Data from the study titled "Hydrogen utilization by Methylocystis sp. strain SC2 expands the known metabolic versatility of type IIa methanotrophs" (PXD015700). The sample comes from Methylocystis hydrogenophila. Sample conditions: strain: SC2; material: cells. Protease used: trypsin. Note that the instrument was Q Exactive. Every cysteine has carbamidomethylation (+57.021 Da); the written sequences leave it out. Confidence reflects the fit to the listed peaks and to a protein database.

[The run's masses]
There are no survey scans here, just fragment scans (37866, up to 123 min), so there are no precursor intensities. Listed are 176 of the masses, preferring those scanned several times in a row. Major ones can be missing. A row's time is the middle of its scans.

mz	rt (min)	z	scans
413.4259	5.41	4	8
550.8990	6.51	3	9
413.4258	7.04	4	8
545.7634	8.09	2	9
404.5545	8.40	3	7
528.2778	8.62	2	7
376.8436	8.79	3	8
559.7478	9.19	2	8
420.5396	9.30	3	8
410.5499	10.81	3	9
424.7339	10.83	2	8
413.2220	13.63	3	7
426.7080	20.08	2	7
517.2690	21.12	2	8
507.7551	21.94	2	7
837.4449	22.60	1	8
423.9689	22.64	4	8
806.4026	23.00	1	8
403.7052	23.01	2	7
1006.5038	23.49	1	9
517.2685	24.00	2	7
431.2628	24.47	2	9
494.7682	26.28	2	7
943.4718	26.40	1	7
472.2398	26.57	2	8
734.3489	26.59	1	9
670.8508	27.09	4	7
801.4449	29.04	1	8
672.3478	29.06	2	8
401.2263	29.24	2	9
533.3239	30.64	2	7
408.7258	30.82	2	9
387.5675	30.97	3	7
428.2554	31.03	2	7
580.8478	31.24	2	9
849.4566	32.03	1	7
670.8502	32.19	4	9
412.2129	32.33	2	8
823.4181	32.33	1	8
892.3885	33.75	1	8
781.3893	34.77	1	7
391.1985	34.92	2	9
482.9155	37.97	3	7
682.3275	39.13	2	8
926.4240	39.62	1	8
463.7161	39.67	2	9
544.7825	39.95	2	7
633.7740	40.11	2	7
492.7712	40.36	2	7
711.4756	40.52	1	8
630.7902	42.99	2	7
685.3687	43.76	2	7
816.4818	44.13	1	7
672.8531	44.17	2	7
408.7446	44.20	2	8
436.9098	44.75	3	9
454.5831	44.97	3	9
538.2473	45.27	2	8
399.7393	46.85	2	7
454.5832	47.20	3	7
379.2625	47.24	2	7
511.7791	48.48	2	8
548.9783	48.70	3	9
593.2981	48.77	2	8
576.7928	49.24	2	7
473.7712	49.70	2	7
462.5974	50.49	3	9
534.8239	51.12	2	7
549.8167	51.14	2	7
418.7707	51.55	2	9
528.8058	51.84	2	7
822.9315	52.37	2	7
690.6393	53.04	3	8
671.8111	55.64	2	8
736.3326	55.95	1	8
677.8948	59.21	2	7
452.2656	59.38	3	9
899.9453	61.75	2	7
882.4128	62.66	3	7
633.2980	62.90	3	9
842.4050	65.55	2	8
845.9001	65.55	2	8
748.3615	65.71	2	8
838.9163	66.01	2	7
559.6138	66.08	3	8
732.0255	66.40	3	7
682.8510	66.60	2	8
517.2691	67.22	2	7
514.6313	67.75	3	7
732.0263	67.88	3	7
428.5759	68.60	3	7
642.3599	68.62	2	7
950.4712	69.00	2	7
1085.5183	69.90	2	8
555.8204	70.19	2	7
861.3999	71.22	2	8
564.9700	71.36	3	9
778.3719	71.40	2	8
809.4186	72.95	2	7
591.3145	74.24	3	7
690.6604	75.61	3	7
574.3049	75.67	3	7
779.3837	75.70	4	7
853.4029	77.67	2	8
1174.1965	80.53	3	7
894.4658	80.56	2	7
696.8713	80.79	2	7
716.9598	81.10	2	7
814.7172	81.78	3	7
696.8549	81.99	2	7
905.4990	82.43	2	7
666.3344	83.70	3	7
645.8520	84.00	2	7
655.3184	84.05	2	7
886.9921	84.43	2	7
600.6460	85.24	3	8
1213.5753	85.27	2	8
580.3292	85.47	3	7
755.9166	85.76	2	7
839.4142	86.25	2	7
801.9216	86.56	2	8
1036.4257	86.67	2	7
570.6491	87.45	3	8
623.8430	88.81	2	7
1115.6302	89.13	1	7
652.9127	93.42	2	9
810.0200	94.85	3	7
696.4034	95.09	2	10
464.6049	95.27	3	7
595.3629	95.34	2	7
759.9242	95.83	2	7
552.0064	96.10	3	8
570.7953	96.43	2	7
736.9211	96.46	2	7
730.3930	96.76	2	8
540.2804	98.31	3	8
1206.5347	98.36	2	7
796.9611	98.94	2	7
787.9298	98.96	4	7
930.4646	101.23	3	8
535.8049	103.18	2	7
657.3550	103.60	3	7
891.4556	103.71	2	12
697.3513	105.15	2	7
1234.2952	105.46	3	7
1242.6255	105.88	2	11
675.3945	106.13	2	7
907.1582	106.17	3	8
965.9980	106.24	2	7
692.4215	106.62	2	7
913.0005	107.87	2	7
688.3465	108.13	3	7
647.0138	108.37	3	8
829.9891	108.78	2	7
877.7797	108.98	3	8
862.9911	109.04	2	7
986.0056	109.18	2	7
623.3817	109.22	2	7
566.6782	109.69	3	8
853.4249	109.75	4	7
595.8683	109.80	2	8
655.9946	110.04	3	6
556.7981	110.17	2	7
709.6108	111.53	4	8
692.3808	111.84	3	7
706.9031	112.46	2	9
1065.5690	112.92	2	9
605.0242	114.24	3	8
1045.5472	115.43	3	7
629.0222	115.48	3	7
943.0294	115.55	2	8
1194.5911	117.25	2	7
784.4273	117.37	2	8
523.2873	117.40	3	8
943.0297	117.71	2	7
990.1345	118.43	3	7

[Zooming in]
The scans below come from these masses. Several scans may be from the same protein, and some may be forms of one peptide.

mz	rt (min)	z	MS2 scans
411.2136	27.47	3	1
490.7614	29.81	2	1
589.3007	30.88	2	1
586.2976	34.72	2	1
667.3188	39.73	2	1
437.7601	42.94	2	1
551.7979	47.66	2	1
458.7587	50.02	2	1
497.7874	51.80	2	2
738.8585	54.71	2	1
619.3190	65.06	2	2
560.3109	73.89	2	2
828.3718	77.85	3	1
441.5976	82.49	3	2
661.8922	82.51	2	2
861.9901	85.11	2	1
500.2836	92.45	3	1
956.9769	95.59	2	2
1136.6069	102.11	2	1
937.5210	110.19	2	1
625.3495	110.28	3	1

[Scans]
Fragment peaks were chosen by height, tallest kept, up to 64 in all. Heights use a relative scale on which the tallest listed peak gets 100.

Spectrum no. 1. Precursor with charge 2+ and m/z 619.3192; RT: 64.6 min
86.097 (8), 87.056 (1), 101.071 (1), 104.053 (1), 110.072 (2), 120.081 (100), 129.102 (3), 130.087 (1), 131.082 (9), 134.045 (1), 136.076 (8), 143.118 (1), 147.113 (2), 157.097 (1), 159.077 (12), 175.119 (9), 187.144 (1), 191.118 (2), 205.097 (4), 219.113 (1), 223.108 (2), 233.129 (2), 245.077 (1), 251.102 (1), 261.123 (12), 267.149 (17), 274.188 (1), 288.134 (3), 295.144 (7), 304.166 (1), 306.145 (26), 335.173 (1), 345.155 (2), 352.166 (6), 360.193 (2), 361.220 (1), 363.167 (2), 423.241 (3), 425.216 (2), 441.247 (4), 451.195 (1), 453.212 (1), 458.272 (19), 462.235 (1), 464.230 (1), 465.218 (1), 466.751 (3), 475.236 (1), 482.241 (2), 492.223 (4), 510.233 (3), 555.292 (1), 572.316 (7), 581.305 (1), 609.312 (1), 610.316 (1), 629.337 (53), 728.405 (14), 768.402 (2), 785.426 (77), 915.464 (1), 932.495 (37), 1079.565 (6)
Fragment ions: 175.12 [y1], 274.19 [y2], 361.22 [y3], 458.27 [y4], 572.32 [y5], 629.34 [y6], 728.41 [y7], 785.43 [y8], 932.50 [y9], 466.75 [y9²⁺], 1079.57 [y10], 159.08 [b2], 306.15 [b3], 453.21 [b4], 510.23 [b5], 441.25 [y4-NH3], 555.29 [y5-NH3], 768.40 [y8-NH3], 915.46 [y9-NH3], 288.13 [b3-H2O], 492.22 [b5-H2O], 131.08 [a2], 425.22 [a4], 482.24 [a5], 610.32 [precursor-H2O²⁺], 129.10 [int GV-CO], 157.10 [int GV], 191.12 [int AF-CO], 205.10 [int FG], 219.11 [int AF], 267.15 [int FF-CO], 295.14 [int FF], 304.17 [int FGV], 352.17 [int FFG], 87.06 [imm N], 120.08 [imm F]
Best hit: SAFFGVGNPSVR
Certainty: 0.99
Protein: TonB-dependent siderophore receptor (F7D13_00305, A0ABX6EL62, Methylocystis rosea)

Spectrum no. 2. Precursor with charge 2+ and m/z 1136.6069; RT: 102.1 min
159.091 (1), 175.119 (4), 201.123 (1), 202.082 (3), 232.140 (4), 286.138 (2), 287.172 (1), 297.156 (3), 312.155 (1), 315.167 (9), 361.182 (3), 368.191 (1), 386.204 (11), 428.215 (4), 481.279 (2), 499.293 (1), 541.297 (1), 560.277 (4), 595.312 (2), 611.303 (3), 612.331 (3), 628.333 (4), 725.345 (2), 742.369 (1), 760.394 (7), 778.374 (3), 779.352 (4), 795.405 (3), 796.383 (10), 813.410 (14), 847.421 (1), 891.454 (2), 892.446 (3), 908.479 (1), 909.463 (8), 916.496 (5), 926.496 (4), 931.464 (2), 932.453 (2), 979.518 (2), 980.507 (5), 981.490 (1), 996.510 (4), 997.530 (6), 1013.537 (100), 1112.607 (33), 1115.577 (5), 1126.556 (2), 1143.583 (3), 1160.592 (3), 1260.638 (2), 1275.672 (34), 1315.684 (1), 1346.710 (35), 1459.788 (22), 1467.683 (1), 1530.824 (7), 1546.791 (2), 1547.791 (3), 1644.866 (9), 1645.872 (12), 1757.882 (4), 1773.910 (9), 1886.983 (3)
Fragment ions: 175.12 [y1], 361.18 [y3], 560.28 [y5], 760.39 [y7], 1013.54 [y10], 1112.61 [y11], 1275.67 [y12], 1346.71 [y13], 1459.79 [y14], 1530.82 [y15], 1644.87 [y16], 1773.91 [y17], 1886.98 [y18], 979.52 [y19²⁺], 202.08 [b2], 315.17 [b3], 386.20 [b4], 499.29 [b5], 628.33 [b6], 742.37 [b7], 813.41 [b8], 926.50 [b9], 997.53 [b10], 1160.59 [b11], 996.51 [y10-NH3], 297.16 [b3-H2O], 368.19 [b4-H2O], 481.28 [b5-H2O], 611.30 [b6-NH3], 725.35 [b7-NH3], 795.41 [b8-H2O], 796.38 [b8-NH3], 908.48 [b9-H2O], 909.46 [b9-NH3], 980.51 [b10-NH3], 287.17 [a3], 201.12 [int SL], 428.22 [int ALEN], 1645.87 [y16 iso1]
Best hit: NSLALENALAYVPGVTVAQGER
Certainty: 0.90
Protein: TonB-dependent siderophore receptor (F7D13_00305, A0ABX6EL62, Methylocystis rosea)

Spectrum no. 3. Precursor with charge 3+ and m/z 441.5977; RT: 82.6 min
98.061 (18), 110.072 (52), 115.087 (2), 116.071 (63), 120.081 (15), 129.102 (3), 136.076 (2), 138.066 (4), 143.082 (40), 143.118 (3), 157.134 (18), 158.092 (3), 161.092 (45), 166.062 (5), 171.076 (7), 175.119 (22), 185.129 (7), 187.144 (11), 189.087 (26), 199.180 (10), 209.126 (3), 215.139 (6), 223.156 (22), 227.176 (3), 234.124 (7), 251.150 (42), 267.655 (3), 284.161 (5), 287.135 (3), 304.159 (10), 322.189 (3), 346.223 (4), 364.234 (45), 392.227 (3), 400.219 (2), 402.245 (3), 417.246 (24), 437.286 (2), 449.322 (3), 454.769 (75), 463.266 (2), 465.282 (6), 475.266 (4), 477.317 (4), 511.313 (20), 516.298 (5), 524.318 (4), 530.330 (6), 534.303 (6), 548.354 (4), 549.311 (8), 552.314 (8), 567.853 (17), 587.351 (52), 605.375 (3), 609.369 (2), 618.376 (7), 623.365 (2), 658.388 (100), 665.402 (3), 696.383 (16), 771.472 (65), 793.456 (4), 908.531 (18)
Fragment ions: 175.12 [y1], 304.16 [y2], 417.25 [y3], 209.13 [y3²⁺], 530.33 [y4], 587.35 [y5], 658.39 [y6], 771.47 [y7], 908.53 [y8], 454.77 [y8²⁺], 511.31 [y9²⁺], 567.85 [y10²⁺], 618.38 [y11²⁺], 189.09 [b2], 552.31 [b5], 665.40 [b6], 793.46 [b8], 158.09 [y1-NH3], 287.14 [y2-NH3], 400.22 [y3-NH3], 609.37 [y11-H2O²⁺], 171.08 [b2-H2O], 284.16 [b3-H2O], 534.30 [b5-H2O], 267.66 [b5-H2O²⁺], 161.09 [a2], 524.32 [a5], 157.13 [int IA-CO], 185.13 [int IA], 187.14 [int TL-CO], 199.18 [int LL-CO], 215.14 [int TL], 223.16 [int LH-CO], 227.18 [int LL], 251.15 [int LH], 322.19 [int HIA], 364.23 [int LLH], 465.28 [int TLLH], 477.32 [int LLHI], 110.07 [imm H]
Best hit: STLLHIAGLLER
Certainty: 0.99
Protein: ABC transporter ATP-binding protein (EHO51_03755, A0A3G8M1W6, Methylocystis rosea)

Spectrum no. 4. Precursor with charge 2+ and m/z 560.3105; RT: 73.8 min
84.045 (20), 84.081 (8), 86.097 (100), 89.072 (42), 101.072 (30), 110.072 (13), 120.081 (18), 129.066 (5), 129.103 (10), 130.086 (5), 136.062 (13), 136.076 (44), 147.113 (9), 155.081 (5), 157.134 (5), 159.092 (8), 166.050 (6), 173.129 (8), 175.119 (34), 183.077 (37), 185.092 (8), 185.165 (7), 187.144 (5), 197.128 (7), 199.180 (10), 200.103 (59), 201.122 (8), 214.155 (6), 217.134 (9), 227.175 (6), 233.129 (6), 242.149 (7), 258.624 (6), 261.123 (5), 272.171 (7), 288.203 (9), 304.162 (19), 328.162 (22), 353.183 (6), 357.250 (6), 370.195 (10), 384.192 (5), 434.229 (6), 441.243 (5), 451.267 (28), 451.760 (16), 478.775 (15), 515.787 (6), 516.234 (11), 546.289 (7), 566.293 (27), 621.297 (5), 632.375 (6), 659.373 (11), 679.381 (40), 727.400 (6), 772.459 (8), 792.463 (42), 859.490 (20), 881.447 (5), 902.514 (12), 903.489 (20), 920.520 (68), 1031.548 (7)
Fragment ions: 175.12 [y1], 288.20 [y2], 451.27 [y3], 566.29 [y4], 679.38 [y5], 792.46 [y6], 920.52 [y7], 200.10 [b2], 328.16 [b3], 441.24 [b4], 902.51 [y7-H2O], 903.49 [y7-NH3], 451.76 [y7-H2O²⁺], 1031.55 [y8-NH3], 515.79 [y8-H2O²⁺], 183.08 [b2-NH3], 199.18 [int LL-CO], 214.16 [int QL-CO], 227.18 [int LL], 242.15 [int QL], 84.05 [imm Q-NH3], 86.10 [imm L/I], 101.07 [imm Q], 136.08 [imm Y]
Best hit: AQQLLDYLR
Certainty: 0.99
Protein: ABC transporter ATP-binding protein (EHO51_03755, A0A3G8M1W6, Methylocystis rosea)

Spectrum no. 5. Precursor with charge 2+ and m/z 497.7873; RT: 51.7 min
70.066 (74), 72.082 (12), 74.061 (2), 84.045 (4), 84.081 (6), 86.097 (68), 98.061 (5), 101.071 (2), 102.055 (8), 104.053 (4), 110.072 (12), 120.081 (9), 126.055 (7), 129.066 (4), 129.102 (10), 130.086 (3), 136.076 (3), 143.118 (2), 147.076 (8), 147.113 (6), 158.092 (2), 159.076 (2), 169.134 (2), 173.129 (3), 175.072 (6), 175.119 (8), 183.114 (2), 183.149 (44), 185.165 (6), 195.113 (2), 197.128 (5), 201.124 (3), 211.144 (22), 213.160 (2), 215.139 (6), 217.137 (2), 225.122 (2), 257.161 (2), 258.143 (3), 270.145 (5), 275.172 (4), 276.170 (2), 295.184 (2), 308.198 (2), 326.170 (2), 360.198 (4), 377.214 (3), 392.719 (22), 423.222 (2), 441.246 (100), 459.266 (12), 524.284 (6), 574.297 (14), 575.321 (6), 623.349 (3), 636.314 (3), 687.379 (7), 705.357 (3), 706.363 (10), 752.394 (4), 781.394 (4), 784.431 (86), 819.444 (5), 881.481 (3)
Fragment ions: 175.12 [y1], 360.20 [y4], 459.27 [y5], 574.30 [y6], 687.38 [y7], 784.43 [y8], 392.72 [y8²⁺], 881.48 [y9], 441.25 [y9²⁺], 211.14 [b2], 308.20 [b3], 158.09 [y1-NH3], 183.15 [a2], 101.07 [int GA-CO], 129.07 [int GA], 195.11 [int PP], 326.17 [int PID], 423.22 [int PPID], 70.07 [imm P], 72.08 [imm V], 86.10 [imm L/I]
Best hit: LPPIDVGGAR
Certainty: 0.99
Protein: TonB-dependent siderophore receptor (F7D13_00305, A0ABX6EL62, Methylocystis rosea)

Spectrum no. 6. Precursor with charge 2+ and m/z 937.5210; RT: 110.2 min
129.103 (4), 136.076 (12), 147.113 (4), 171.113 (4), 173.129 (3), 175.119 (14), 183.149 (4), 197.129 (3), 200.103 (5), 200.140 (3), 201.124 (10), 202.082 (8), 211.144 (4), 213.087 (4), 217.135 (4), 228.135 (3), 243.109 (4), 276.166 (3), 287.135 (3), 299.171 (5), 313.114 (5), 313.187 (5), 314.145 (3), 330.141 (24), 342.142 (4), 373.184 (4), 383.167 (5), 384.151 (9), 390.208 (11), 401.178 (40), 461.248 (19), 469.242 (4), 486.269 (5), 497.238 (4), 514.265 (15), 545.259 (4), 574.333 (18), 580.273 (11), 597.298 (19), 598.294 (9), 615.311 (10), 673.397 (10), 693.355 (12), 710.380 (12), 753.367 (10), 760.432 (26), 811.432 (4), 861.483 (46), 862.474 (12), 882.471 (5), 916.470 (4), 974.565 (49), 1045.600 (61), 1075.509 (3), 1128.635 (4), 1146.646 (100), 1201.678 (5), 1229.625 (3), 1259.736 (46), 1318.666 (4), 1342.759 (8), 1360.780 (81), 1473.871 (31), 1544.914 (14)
Fragment ions: 175.12 [y1], 276.17 [y2], 390.21 [y3], 461.25 [y4], 574.33 [y5], 673.40 [y6], 760.43 [y7], 861.48 [y8], 974.57 [y9], 1045.60 [y10], 1146.65 [y11], 1259.74 [y12], 1360.78 [y13], 1473.87 [y14], 1544.91 [y15], 202.08 [b2], 330.14 [b3], 401.18 [b4], 514.27 [b5], 615.31 [b6], 373.18 [y3-NH3], 1128.64 [y11-H2O], 1342.76 [y13-H2O], 313.11 [b3-NH3], 383.17 [b4-H2O], 384.15 [b4-NH3], 497.24 [b5-NH3], 597.30 [b6-H2O], 710.38 [b7-H2O], 811.43 [b8-H2O], 882.47 [b9-H2O], 486.27 [a5], 200.10 [int QA], 243.11 [int NQ], 287.14 [int ANT], 299.17 [int LAN], 313.19 [int QAL], 314.15 [int NQA]
Best hit: SNQALTLTALTSVLANTR
Certainty: 0.99
Protein: TonB-dependent siderophore receptor (F7D13_00305, A0ABX6EL62, Methylocystis rosea)

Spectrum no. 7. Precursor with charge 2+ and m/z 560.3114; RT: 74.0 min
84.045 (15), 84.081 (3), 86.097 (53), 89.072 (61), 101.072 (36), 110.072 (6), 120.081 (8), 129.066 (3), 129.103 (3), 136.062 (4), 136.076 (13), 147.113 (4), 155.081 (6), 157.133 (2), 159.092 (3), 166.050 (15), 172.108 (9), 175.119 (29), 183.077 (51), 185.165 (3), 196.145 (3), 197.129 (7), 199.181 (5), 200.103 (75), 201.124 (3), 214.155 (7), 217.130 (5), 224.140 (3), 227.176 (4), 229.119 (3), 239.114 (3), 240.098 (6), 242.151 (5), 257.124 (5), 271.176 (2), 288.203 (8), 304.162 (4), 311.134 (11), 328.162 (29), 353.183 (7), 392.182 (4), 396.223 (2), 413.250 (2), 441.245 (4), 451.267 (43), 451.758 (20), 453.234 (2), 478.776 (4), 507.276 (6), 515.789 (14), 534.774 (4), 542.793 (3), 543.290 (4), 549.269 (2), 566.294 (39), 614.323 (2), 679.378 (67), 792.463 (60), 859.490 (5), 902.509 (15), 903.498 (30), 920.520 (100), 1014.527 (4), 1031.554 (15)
Same precursor as scan 4 and at about the same time. Recurring here: scan 4's b4, y1, y2, y3, y4, y5, y6 and y7.
Fragment ions: 175.12 [y1], 288.20 [y2], 451.27 [y3], 566.29 [y4], 679.38 [y5], 792.46 [y6], 920.52 [y7], 200.10 [b2], 328.16 [b3], 441.25 [b4], 271.18 [y2-NH3], 549.27 [y4-NH3], 902.51 [y7-H2O], 903.50 [y7-NH3], 451.76 [y7-H2O²⁺], 1031.55 [y8-NH3], 515.79 [y8-H2O²⁺], 183.08 [b2-NH3], 311.13 [b3-NH3], 172.11 [a2], 413.25 [a4], 199.18 [int LL-CO], 201.12 [int LD-CO], 214.16 [int QL-CO], 227.18 [int LL], 229.12 [int LD], 242.15 [int QL], 257.12 [int QQ], 392.18 [int LDY], 84.05 [imm Q-NH3], 86.10 [imm L/I], 101.07 [imm Q], 136.08 [imm Y]
Best hit: AQQLLDYLR
Certainty: 0.99
Protein: ABC transporter ATP-binding protein (EHO51_03755, A0A3G8M1W6, Methylocystis rosea)

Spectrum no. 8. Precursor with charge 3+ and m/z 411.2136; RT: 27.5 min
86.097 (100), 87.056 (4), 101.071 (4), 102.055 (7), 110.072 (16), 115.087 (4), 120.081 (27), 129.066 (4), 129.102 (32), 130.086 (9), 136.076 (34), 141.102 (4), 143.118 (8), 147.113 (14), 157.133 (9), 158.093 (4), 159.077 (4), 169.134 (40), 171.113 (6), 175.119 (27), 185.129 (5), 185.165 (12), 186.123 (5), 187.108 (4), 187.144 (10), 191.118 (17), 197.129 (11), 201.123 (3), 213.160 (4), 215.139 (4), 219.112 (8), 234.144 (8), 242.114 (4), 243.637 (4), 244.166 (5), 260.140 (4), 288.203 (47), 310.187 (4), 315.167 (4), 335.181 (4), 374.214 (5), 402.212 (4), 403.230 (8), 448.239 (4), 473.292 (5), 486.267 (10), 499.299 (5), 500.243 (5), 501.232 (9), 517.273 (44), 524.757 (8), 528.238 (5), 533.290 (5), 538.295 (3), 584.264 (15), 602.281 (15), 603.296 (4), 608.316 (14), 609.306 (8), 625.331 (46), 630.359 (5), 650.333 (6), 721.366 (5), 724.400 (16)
Fragment ions: 175.12 [y1], 288.20 [y2], 403.23 [y3], 517.27 [y4], 630.36 [y5], 315.17 [b3], 501.23 [b5], 602.28 [b6], 158.09 [y1-NH3], 500.24 [y4-NH3], 242.11 [b5-H2O²⁺], 584.26 [b6-H2O], 86.10 [imm L/I], 87.06 [imm N], 102.06 [imm E]
Best hit: KADGETINDLR
Certainty: 0.99
Protein: TonB-dependent siderophore receptor (F7D13_00305, A0ABX6EL62, Methylocystis rosea)

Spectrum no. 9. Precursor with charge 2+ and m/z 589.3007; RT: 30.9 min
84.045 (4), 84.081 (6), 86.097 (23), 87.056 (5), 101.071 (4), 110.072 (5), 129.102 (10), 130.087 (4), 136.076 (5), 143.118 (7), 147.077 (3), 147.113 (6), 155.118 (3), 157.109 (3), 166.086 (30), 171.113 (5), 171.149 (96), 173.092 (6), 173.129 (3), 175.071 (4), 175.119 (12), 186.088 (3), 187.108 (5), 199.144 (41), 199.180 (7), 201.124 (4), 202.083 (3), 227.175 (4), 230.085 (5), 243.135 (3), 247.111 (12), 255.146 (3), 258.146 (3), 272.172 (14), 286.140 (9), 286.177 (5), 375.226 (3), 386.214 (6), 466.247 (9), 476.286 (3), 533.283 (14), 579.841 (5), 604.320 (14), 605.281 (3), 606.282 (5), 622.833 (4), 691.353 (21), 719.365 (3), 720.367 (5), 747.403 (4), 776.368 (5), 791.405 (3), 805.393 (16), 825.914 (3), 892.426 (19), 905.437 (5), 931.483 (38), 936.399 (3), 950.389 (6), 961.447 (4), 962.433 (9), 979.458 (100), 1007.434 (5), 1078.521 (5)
Fragment ions: 175.12 [y1], 272.17 [y2], 386.21 [y3], 533.28 [y4], 604.32 [y5], 199.14 [b2], 286.18 [b3], 905.44 [b9], 157.11 [y1-H2O], 255.15 [y2-NH3], 171.15 [a2], 87.06 [imm N]
Best hit: VVSTDAAFNPR via the M+1 peak
Certainty: 0.80
Alternatives: VVSTDAAFN[Deamidated]PR [0.10]
Protein: TonB-dependent siderophore receptor (F7D13_00305, A0ABX6EL62, Methylocystis rosea)

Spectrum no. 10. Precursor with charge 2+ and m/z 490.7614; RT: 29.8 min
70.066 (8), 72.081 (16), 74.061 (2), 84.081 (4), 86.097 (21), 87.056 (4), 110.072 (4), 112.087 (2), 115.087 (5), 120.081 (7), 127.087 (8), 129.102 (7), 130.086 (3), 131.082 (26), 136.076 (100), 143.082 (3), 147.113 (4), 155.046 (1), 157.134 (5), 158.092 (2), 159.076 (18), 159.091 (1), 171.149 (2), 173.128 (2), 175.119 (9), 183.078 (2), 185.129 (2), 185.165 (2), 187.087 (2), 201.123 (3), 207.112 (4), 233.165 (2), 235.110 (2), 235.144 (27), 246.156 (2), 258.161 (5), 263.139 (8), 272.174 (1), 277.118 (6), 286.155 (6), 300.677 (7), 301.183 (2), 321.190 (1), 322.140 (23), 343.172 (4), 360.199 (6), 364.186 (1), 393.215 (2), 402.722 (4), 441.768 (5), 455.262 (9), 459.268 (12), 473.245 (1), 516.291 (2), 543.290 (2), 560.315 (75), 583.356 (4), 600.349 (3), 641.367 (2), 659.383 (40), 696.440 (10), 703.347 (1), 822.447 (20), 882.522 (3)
Fragment ions: 175.12 [y1], 246.16 [y2], 360.20 [y3], 459.27 [y4], 560.32 [y5], 659.38 [y6], 822.45 [y7], 159.08 [b2], 322.14 [b3], 158.09 [y1-NH3], 343.17 [y3-NH3], 543.29 [y5-NH3], 641.37 [y6-H2O], 321.19 [y6-H2O²⁺], 402.72 [y7-H2O²⁺], 131.08 [a2], 173.13 [int VT-CO], 201.12 [int VT], 207.11 [int AY-CO], 235.11 [int AY], 235.14 [int YV-CO], 263.14 [int YV], 364.19 [int YVT], 72.08 [imm V], 74.06 [imm T], 87.06 [imm N], 112.09 [imm R-NH3], 136.08 [imm Y]
Best hit: SAYVTVNAR
Certainty: 0.99
Protein: TonB-dependent siderophore receptor (F7D13_00305, A0ABX6EL62, Methylocystis rosea)
Likely co-fragmented peptide: VWIKPGPGK/2 at m/z 491.30, with 147.11 [y1], 286.16 [b2], 455.26 [y5], 583.36 [y6], 696.44 [y7], 882.52 [y8]

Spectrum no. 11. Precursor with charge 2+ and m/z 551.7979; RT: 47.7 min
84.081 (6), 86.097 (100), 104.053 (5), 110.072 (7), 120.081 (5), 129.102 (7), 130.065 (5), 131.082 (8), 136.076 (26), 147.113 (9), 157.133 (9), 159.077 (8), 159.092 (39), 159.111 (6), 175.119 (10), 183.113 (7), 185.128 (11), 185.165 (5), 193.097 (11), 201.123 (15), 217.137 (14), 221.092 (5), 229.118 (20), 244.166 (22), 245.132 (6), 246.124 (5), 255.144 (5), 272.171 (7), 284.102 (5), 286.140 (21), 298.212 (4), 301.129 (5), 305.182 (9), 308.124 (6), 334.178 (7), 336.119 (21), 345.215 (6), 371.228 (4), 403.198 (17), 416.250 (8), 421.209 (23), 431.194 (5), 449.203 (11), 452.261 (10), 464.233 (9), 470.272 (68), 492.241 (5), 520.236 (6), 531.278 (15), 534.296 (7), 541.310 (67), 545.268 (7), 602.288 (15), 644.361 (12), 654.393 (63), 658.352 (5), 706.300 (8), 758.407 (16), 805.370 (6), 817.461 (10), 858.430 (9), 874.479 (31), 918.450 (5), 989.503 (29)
Fragment ions: 175.12 [y1], 272.17 [y2], 470.27 [y4], 541.31 [y5], 654.39 [y6], 817.46 [y7], 874.48 [y8], 989.50 [y9], 229.12 [b2], 286.14 [b3], 449.20 [b4], 255.14 [y2-NH3], 452.26 [y4-H2O], 431.19 [b4-H2O], 201.12 [a2], 421.21 [a4], 157.13 [int LA-CO], 185.13 [int LA], 193.10 [int GY-CO], 221.09 [int GY], 334.18 [int GYL], 336.12 [int DGY], 86.10 [imm L/I], 136.08 [imm Y]
Best hit: LDGYLAPTPR
Certainty: 0.99
Protein: TonB-dependent siderophore receptor (F7D13_00305, A0ABX6EL62, Methylocystis rosea)

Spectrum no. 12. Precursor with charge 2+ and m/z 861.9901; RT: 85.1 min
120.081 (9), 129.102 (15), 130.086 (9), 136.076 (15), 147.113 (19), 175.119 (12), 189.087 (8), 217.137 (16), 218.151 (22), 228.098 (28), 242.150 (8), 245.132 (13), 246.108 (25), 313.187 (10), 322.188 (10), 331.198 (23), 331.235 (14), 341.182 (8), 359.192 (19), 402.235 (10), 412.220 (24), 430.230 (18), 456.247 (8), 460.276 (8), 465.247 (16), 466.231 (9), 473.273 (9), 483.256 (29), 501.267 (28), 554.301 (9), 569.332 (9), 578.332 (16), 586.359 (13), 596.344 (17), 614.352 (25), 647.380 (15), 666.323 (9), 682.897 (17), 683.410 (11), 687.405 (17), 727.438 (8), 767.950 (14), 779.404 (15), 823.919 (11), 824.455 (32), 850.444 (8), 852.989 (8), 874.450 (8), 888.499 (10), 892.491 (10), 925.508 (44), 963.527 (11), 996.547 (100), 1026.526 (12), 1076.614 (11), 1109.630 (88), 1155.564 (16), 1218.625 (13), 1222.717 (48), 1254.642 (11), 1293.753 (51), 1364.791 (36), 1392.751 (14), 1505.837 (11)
Fragment ions: 147.11 [y1], 218.15 [y2], 331.24 [y3], 460.28 [y4], 687.41 [y6], 824.46 [y7], 925.51 [y8], 996.55 [y9], 1109.63 [y10], 1222.72 [y11], 1293.75 [y12], 647.38 [y12²⁺], 1364.79 [y13], 682.90 [y13²⁺], 767.95 [y15²⁺], 189.09 [b2], 246.11 [b3], 359.19 [b4], 430.23 [b5], 501.27 [b6], 614.35 [b7], 727.44 [b8], 1392.75 [b14], 1505.84 [b15], 129.10 [y1-H2O], 130.09 [y1-NH3], 228.10 [b3-H2O], 341.18 [b4-H2O], 412.22 [b5-H2O], 483.26 [b6-H2O], 596.34 [b7-H2O], 331.20 [a4], 402.24 [a5], 473.27 [a6], 586.36 [a7], 852.99 [precursor-H2O²⁺], 242.15 [int GLA], 313.19 [int GLAA]
Best hit: STGLAALIATHNLELAK
Certainty: 0.99
Protein: ABC transporter ATP-binding protein (EHO51_03755, A0A3G8M1W6, Methylocystis rosea)

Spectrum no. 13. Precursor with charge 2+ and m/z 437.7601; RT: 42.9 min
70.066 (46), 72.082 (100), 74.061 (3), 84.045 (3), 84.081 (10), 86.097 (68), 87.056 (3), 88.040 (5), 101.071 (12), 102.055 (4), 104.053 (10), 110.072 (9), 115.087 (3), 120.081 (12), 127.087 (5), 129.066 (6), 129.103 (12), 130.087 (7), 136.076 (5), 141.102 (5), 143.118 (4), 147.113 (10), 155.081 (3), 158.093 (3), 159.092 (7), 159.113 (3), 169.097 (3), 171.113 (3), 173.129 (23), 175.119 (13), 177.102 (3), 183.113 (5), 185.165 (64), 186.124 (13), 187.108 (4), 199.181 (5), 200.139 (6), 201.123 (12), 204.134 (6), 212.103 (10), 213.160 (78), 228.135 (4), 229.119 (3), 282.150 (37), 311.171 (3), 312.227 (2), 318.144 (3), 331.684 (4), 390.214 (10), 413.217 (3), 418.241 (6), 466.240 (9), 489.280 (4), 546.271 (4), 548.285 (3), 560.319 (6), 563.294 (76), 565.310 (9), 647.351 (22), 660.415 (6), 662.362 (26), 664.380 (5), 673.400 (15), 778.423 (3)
Fragment ions: 175.12 [y1], 466.24 [y4], 563.29 [y5], 282.15 [y5²⁺], 662.36 [y6], 331.68 [y6²⁺], 213.16 [b2], 312.23 [b3], 158.09 [y1-NH3], 546.27 [y5-NH3], 185.17 [a2], 127.09 [int PG-CO], 155.08 [int PG], 318.14 [int PGY], 70.07 [imm P], 72.08 [imm V], 86.10 [imm L/I], 136.08 [imm Y]
Best hit: VIVPGYAR
Certainty: 0.90
Protein: TonB-dependent siderophore receptor (F7D13_00305, A0ABX6EL62, Methylocystis rosea)

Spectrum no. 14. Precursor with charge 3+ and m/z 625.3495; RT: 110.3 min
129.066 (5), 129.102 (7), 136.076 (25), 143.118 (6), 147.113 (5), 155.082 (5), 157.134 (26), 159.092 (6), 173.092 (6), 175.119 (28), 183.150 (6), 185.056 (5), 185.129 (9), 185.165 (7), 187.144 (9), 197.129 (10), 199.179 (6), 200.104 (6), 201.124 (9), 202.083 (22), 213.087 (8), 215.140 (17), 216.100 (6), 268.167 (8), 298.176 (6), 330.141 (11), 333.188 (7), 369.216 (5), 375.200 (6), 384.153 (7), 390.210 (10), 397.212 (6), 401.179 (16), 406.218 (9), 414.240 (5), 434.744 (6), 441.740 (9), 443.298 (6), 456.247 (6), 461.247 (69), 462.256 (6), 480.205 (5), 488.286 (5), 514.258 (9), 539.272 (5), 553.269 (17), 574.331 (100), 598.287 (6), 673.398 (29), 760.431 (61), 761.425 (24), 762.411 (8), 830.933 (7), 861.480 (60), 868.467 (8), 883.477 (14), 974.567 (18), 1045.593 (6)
Same neutral mass as scan 6, at another charge and at about the same time. Shared peaks include scan 6's y3, y4, y5, y6, y7, y8, y9 and y10.
Fragment ions: 175.12 [y1], 390.21 [y3], 461.25 [y4], 574.33 [y5], 673.40 [y6], 760.43 [y7], 861.48 [y8], 974.57 [y9], 1045.59 [y10], 202.08 [b2], 330.14 [b3], 401.18 [b4], 514.26 [b5], 185.06 [b2-NH3], 384.15 [b4-NH3], 598.29 [b6-NH3], 155.08 [int TA-H2O], 157.13 [int AL-CO], 173.09 [int TA], 185.13 [int AL], 187.14 [int LT-CO], 197.13 [int LT-H2O], 200.10 [int QA], 215.14 [int LT], 216.10 [int NT]
Best hit: SNQALTLTALTSVLANTR
Certainty: 0.99
Protein: TonB-dependent siderophore receptor (F7D13_00305, A0ABX6EL62, Methylocystis rosea)

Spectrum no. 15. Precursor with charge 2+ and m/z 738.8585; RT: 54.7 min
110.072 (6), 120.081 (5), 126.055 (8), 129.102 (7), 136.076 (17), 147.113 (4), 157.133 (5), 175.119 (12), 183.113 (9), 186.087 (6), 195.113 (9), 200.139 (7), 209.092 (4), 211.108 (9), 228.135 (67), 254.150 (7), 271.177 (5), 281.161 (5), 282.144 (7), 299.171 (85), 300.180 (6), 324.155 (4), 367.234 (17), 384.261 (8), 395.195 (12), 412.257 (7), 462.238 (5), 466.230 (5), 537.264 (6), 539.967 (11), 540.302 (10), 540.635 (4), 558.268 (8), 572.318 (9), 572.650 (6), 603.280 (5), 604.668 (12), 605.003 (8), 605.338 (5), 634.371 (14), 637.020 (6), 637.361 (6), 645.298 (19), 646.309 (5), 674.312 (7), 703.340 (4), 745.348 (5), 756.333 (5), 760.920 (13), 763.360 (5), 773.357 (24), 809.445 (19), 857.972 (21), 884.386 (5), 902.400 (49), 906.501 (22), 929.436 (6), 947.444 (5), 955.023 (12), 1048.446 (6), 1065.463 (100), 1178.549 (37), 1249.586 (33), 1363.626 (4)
Fragment ions: 175.12 [y1], 558.27 [y4], 645.30 [y5], 773.36 [y6], 902.40 [y7], 1065.46 [y8], 1178.55 [y9], 1249.59 [y10], 1363.63 [y11], 228.14 [b2], 299.17 [b3], 412.26 [b4], 756.33 [y6-NH3], 884.39 [y7-H2O], 1048.45 [y8-NH3], 211.11 [b2-NH3], 281.16 [b3-H2O], 282.14 [b3-NH3], 200.14 [a2], 271.18 [a3], 384.26 [a4], 186.09 [int NA], 462.24 [int NALY], 136.08 [imm Y]
Best hit: LNALYEQSYGYR
Certainty: 0.99
Protein: TonB-dependent siderophore receptor (F7D13_00305, A0ABX6EL62, Methylocystis rosea)

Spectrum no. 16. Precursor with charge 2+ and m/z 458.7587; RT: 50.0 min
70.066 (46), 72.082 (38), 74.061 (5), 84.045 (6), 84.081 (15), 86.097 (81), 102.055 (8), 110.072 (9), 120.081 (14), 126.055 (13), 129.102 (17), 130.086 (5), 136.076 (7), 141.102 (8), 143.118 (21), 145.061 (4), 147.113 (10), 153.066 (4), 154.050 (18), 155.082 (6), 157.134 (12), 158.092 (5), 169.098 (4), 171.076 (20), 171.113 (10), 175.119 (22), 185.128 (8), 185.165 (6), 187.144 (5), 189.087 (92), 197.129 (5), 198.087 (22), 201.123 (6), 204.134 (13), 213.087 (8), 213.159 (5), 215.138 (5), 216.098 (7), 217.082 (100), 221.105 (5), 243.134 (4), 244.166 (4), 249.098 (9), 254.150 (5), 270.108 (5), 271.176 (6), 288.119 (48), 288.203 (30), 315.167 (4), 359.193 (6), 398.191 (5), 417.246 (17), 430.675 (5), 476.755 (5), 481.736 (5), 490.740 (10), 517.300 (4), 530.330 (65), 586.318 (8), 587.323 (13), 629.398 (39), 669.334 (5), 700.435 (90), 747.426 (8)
Fragment ions: 175.12 [y1], 288.20 [y2], 417.25 [y3], 530.33 [y4], 629.40 [y5], 700.44 [y6], 217.08 [b2], 288.12 [b3], 158.09 [y1-NH3], 271.18 [y2-NH3], 270.11 [b3-H2O], 189.09 [a2], 143.12 [int AV-CO], 171.11 [int AV], 185.17 [int VL-CO], 213.16 [int VL], 215.14 [int LE-CO], 243.13 [int LE], 72.08 [imm V], 84.05 [imm E-H2O], 86.10 [imm L/I], 102.06 [imm E]
Best hit: SEAVLELR
Certainty: 0.99
Protein: a variant or close relative of ABC transporter ATP-binding protein (EHO51_03755, A0A3G8M1W6, Methylocystis rosea)

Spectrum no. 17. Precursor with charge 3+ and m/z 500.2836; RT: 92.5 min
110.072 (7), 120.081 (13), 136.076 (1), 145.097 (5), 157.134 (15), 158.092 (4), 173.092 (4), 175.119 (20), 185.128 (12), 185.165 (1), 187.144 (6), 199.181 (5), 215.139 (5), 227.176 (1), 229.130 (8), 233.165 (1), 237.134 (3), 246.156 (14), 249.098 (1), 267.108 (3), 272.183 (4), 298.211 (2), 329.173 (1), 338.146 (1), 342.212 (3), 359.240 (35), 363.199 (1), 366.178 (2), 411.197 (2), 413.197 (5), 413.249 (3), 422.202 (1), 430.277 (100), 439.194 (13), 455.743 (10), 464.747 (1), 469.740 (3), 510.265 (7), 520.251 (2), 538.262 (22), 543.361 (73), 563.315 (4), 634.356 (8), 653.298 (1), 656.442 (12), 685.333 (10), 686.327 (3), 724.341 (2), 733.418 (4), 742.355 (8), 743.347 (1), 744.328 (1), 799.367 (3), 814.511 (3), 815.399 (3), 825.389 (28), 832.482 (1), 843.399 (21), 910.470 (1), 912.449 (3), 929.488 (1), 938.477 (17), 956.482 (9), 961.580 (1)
Fragment ions: 175.12 [y1], 246.16 [y2], 359.24 [y3], 430.28 [y4], 543.36 [y5], 272.18 [y5²⁺], 656.44 [y6], 814.51 [y8], 961.58 [y9], 173.09 [b2], 439.19 [b4], 538.26 [b5], 685.33 [b6], 742.36 [b7], 843.40 [b8], 422.20 [b8²⁺], 956.48 [b9], 158.09 [y1-NH3], 229.13 [y2-NH3], 342.21 [y3-NH3], 413.25 [y4-NH3], 520.25 [b5-H2O], 724.34 [b7-H2O], 825.39 [b8-H2O], 413.20 [b8-H2O²⁺], 938.48 [b9-H2O], 469.74 [b9-H2O²⁺], 145.10 [a2], 411.20 [a4], 510.27 [a5], 815.40 [a8], 187.14 [int TL-CO], 199.18 [int LL-CO], 215.14 [int TL], 227.18 [int LL], 237.13 [int HV], 249.10 [int EH-H2O], 267.11 [int EH], 338.15 [int AEH], 366.18 [int EHV], 110.07 [imm H], 120.08 [imm F]
Best hit: TAEHVFGTLLALAR
Certainty: 0.99
Protein: ABC transporter ATP-binding protein (EHO51_03755, A0A3G8M1W6, Methylocystis rosea)
Likely co-fragmented peptide: AIIDAGQVVASLTSR/3 at m/z 500.95, with 185.13 [b2], 298.21 [b3], 363.20 [y3], 563.32 [y5], 634.36 [y6], 733.42 [y7], 832.48 [y8]

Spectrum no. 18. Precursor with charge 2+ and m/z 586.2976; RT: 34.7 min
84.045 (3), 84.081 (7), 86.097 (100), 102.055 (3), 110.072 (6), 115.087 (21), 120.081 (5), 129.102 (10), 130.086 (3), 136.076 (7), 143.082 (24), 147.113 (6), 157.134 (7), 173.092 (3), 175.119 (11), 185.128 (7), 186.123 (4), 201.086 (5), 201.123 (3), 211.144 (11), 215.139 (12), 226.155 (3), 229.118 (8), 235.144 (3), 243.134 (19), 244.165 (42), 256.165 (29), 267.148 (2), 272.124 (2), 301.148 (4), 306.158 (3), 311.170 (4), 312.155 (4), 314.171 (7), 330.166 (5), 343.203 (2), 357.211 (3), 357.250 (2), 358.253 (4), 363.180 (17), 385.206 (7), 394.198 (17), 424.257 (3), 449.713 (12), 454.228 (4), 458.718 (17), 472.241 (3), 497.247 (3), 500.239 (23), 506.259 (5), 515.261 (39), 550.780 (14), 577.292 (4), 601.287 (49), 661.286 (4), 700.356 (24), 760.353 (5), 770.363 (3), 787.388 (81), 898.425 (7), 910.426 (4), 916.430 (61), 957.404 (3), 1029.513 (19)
Fragment ions: 175.12 [y1], 306.16 [y2], 363.18 [y3], 500.24 [y4], 601.29 [y5], 301.15 [y5²⁺], 700.36 [y6], 787.39 [y7], 394.20 [y7²⁺], 916.43 [y8], 458.72 [y8²⁺], 1029.51 [y9], 515.26 [y9²⁺], 550.78 [y10²⁺], 143.08 [b2], 256.17 [b3], 385.21 [b4], 472.24 [b5], 770.36 [y7-NH3], 898.43 [y8-H2O], 449.71 [y8-H2O²⁺], 506.26 [y9-H2O²⁺], 454.23 [b5-H2O], 115.09 [a2], 357.21 [a4], 577.29 [precursor-H2O²⁺], 157.13 [int AL-CO], 185.13 [int AL], 201.12 [int VT], 215.14 [int LE-CO], 243.13 [int LE], 312.16 [int LES-H2O], 314.17 [int ALE], 330.17 [int LES], 84.05 [imm E-H2O], 86.10 [imm L/I], 102.06 [imm E], 110.07 [imm H]
Best hit: AALESVTHGMR
Certainty: 0.99
Protein: Ribose-5-phosphate isomerase A (rpiA, A0ABX6EL41, Methylocystis rosea)

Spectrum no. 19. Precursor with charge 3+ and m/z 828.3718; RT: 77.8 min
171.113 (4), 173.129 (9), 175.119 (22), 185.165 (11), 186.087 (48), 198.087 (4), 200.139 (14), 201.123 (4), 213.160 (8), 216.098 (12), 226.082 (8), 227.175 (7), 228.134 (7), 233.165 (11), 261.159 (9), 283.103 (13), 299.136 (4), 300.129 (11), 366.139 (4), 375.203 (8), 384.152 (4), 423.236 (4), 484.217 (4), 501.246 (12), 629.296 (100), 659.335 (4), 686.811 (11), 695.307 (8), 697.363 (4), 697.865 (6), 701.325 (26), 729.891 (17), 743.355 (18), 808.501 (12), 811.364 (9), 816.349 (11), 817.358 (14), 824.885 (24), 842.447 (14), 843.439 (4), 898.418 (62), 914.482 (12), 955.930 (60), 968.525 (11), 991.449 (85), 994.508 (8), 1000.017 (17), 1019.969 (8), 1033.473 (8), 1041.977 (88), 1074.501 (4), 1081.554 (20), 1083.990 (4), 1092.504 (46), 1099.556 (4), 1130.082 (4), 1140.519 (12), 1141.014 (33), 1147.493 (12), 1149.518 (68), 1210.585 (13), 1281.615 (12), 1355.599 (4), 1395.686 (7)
Fragment ions: 175.12 [y1], 501.25 [y3], 701.33 [y5], 816.35 [y6], 629.30 [y10²⁺], 686.81 [y11²⁺], 743.36 [y12²⁺], 824.89 [y13²⁺], 898.42 [y14²⁺], 955.93 [y15²⁺], 991.45 [y16²⁺], 1041.98 [y17²⁺], 1092.50 [y18²⁺], 1149.52 [y19²⁺], 186.09 [b2], 300.13 [b3], 1083.99 [y18-NH3²⁺], 1140.52 [y19-H2O²⁺], 1141.01 [y19-NH3²⁺], 283.10 [b3-NH3], 384.15 [b4-NH3], 484.22 [b5-H2O], 198.09 [int NT-H2O], 216.10 [int NT]
Best hit: GQNTTADFYIDGVRD[Methyl]DAEYYR
Certainty: 0.60
Alternatives: GQNTTADFYIDGVR[Methyl]DDAEYYR [0.20]; GQNTTADFYIDGVRDD[Methyl]AEYYR [0.05]
Protein: TonB-dependent siderophore receptor (F7D13_00305, A0ABX6EL62, Methylocystis rosea)

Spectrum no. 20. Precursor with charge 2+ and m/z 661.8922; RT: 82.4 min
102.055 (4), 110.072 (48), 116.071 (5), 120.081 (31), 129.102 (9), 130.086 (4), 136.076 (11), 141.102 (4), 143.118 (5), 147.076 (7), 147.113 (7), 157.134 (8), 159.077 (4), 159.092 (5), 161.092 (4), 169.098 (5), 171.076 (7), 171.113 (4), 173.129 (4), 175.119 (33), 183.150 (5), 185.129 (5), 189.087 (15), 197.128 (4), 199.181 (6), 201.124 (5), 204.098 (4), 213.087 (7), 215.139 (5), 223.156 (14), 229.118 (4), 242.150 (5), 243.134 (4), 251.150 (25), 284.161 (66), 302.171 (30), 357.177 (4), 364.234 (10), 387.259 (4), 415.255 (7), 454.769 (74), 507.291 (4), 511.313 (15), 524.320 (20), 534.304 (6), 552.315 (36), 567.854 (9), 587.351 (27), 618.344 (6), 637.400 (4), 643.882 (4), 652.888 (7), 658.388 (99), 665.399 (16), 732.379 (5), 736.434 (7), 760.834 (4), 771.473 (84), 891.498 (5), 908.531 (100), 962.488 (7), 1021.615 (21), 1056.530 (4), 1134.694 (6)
Same neutral mass as scan 3, in a different charge state and at about the same time. Recurring here: scan 3's y1, y5, y6, y7, y8, y8²⁺, y9²⁺ and y10²⁺.
Fragment ions: 175.12 [y1], 587.35 [y5], 658.39 [y6], 771.47 [y7], 908.53 [y8], 454.77 [y8²⁺], 1021.62 [y9], 511.31 [y9²⁺], 1134.69 [y10], 567.85 [y10²⁺], 189.09 [b2], 302.17 [b3], 415.26 [b4], 552.32 [b5], 665.40 [b6], 736.43 [b7], 891.50 [y8-NH3], 171.08 [b2-H2O], 284.16 [b3-H2O], 534.30 [b5-H2O], 161.09 [a2], 387.26 [a4], 524.32 [a5], 637.40 [a6], 652.89 [precursor-H2O²⁺], 143.12 [int GL-CO], 157.13 [int IA-CO], 171.11 [int GL], 185.13 [int IA], 197.13 [int TL-H2O], 215.14 [int TL], 223.16 [int LH-CO], 242.15 [int IAG], 243.13 [int LE], 251.15 [int LH], 364.23 [int LLH], 102.06 [imm E], 110.07 [imm H]
Best hit: STLLHIAGLLER
Certainty: 0.99
Protein: ABC transporter ATP-binding protein (EHO51_03755, A0A3G8M1W6, Methylocystis rosea)

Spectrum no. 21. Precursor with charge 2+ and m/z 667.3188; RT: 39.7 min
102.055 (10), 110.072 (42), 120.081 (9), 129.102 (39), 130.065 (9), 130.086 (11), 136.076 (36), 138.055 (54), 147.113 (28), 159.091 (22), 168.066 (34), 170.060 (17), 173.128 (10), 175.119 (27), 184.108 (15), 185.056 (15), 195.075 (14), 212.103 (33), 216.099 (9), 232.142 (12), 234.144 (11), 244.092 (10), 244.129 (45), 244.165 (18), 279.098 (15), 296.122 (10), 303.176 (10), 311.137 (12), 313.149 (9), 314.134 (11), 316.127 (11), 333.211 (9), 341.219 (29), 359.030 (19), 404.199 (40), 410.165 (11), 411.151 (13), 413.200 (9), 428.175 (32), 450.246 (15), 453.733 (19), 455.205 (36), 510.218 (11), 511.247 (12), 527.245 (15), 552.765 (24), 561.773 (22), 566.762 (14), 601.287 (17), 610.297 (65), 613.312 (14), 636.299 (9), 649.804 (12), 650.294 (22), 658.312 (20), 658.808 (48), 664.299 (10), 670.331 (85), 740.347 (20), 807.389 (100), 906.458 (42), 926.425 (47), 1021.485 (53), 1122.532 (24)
Fragment ions: 175.12 [y1], 232.14 [y2], 303.18 [y3], 450.25 [y4], 613.31 [y5], 670.33 [y6], 807.39 [y7], 404.20 [y7²⁺], 906.46 [y8], 453.73 [y8²⁺], 1021.49 [y9], 511.25 [y9²⁺], 1122.53 [y10], 561.77 [y10²⁺], 610.30 [y11²⁺], 212.10 [b2], 313.15 [b3], 428.18 [b4], 527.25 [b5], 664.30 [b6], 552.77 [y10-H2O²⁺], 601.29 [y11-H2O²⁺], 195.08 [b2-NH3], 296.12 [b3-NH3], 410.17 [b4-H2O], 411.15 [b4-NH3], 510.22 [b5-NH3], 184.11 [a2], 658.31 [precursor-H2O²⁺], 658.81 [precursor-NH3²⁺], 311.14 [int YF], 314.13 [int PTD], 413.20 [int PTDV], 110.07 [imm H], 120.08 [imm F], 136.08 [imm Y]
Best hit: NPTDVHGYFAGR
Certainty: 0.99
Protein: TonB-dependent siderophore receptor (F7D13_00305, A0ABX6EL62, Methylocystis rosea)

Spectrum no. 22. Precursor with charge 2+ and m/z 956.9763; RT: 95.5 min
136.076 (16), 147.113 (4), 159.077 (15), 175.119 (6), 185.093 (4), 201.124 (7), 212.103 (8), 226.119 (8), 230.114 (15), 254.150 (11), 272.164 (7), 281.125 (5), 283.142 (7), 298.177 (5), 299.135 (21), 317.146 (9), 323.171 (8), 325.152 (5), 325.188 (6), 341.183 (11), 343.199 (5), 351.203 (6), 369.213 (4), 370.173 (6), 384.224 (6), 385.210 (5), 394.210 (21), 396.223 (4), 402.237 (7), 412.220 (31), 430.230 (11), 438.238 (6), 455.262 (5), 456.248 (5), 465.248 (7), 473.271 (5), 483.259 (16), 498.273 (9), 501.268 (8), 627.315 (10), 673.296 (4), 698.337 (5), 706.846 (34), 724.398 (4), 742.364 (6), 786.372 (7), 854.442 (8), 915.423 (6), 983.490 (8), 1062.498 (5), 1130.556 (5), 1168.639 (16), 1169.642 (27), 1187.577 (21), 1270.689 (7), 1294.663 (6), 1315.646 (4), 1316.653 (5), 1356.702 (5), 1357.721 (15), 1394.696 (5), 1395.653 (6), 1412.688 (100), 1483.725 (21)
Fragment ions: 147.11 [y1], 351.20 [y3], 498.27 [y4], 627.32 [y5], 854.44 [y7], 983.49 [y8], 1130.56 [y9], 1187.58 [y10], 1315.65 [y11], 1412.69 [y12], 706.85 [y12²⁺], 1483.73 [y13], 742.36 [y13²⁺], 159.08 [b2], 230.11 [b3], 317.15 [b4], 430.23 [b5], 501.27 [b6], 1395.65 [y12-NH3], 698.34 [y12-NH3²⁺], 212.10 [b3-H2O], 299.14 [b4-H2O], 412.22 [b5-H2O], 483.26 [b6-H2O], 402.24 [a5], 473.27 [a6], 201.12 [int SL], 226.12 [int PQ], 283.14 [int PQG], 343.20 [int AASL], 369.21 [int SLAP], 673.30 [int PQGFEN], 1316.65 [y11 iso1]
Best hit: SAASLAPQGFENIEFGFK
Certainty: 0.99
Protein: TonB-dependent siderophore receptor (F7D13_00305, A0ABX6EL62, Methylocystis rosea)

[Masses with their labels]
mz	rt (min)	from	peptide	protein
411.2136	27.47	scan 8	KADGETINDLR	TonB-dependent siderophore receptor (A0ABX6EL62)
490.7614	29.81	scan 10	SAYVTVNAR	TonB-dependent siderophore receptor (A0ABX6EL62)
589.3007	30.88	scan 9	VVSTDAAFNPR via the M+1 peak (uncertain)	TonB-dependent siderophore receptor (A0ABX6EL62)
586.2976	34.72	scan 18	AALESVTHGMR	rpiA
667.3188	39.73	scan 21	NPTDVHGYFAGR	TonB-dependent siderophore receptor (A0ABX6EL62)
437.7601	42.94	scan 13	VIVPGYAR	TonB-dependent siderophore receptor (A0ABX6EL62)
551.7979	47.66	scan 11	LDGYLAPTPR	TonB-dependent siderophore receptor (A0ABX6EL62)
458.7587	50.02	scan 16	SEAVLELR	a variant or close relative of ABC transporter ATP-binding protein (A0A3G8M1W6)
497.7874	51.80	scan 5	LPPIDVGGAR	TonB-dependent siderophore receptor (A0ABX6EL62)
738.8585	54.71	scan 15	LNALYEQSYGYR	TonB-dependent siderophore receptor (A0ABX6EL62)
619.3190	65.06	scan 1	SAFFGVGNPSVR	TonB-dependent siderophore receptor (A0ABX6EL62)
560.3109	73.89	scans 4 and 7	AQQLLDYLR	ABC transporter ATP-binding protein (A0A3G8M1W6)
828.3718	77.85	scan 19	GQNTTADFYIDGVRD[Methyl]DAEYYR (site uncertain)	TonB-dependent siderophore receptor (A0ABX6EL62)
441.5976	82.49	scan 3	STLLHIAGLLER	ABC transporter ATP-binding protein (A0A3G8M1W6)
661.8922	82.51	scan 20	STLLHIAGLLER	ABC transporter ATP-binding protein (A0A3G8M1W6)
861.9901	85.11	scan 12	STGLAALIATHNLELAK	ABC transporter ATP-binding protein (A0A3G8M1W6)
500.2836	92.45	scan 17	TAEHVFGTLLALAR	ABC transporter ATP-binding protein (A0A3G8M1W6)
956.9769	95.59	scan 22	SAASLAPQGFENIEFGFK	TonB-dependent siderophore receptor (A0ABX6EL62)
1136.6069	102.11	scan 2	NSLALENALAYVPGVTVAQGER	TonB-dependent siderophore receptor (A0ABX6EL62)
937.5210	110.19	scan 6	SNQALTLTALTSVLANTR	TonB-dependent siderophore receptor (A0ABX6EL62)
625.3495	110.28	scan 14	SNQALTLTALTSVLANTR	TonB-dependent siderophore receptor (A0ABX6EL62)

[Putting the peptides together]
- Scans 1, 2, 5, 6, 8, 9, 10, 11, 13, 14, 15, 19, 21 and 22: 13 peptides of TonB-dependent siderophore receptor (F7D13_00305, A0ABX6EL62, Methylocystis rosea). These scans cover residues 67-76, 121-132, 162-183, 192-212, 246-256, 283-294, 359-370, 445-454, 623-640, 659-676, 705-715, 773-780 and 824-832 of its 833 residues.
- Scans 3, 4, 7, 12, 16, 17 and 20: 5 peptides of ABC transporter ATP-binding protein (EHO51_03755, A0A3G8M1W6, Methylocystis rosea) or of its close relatives.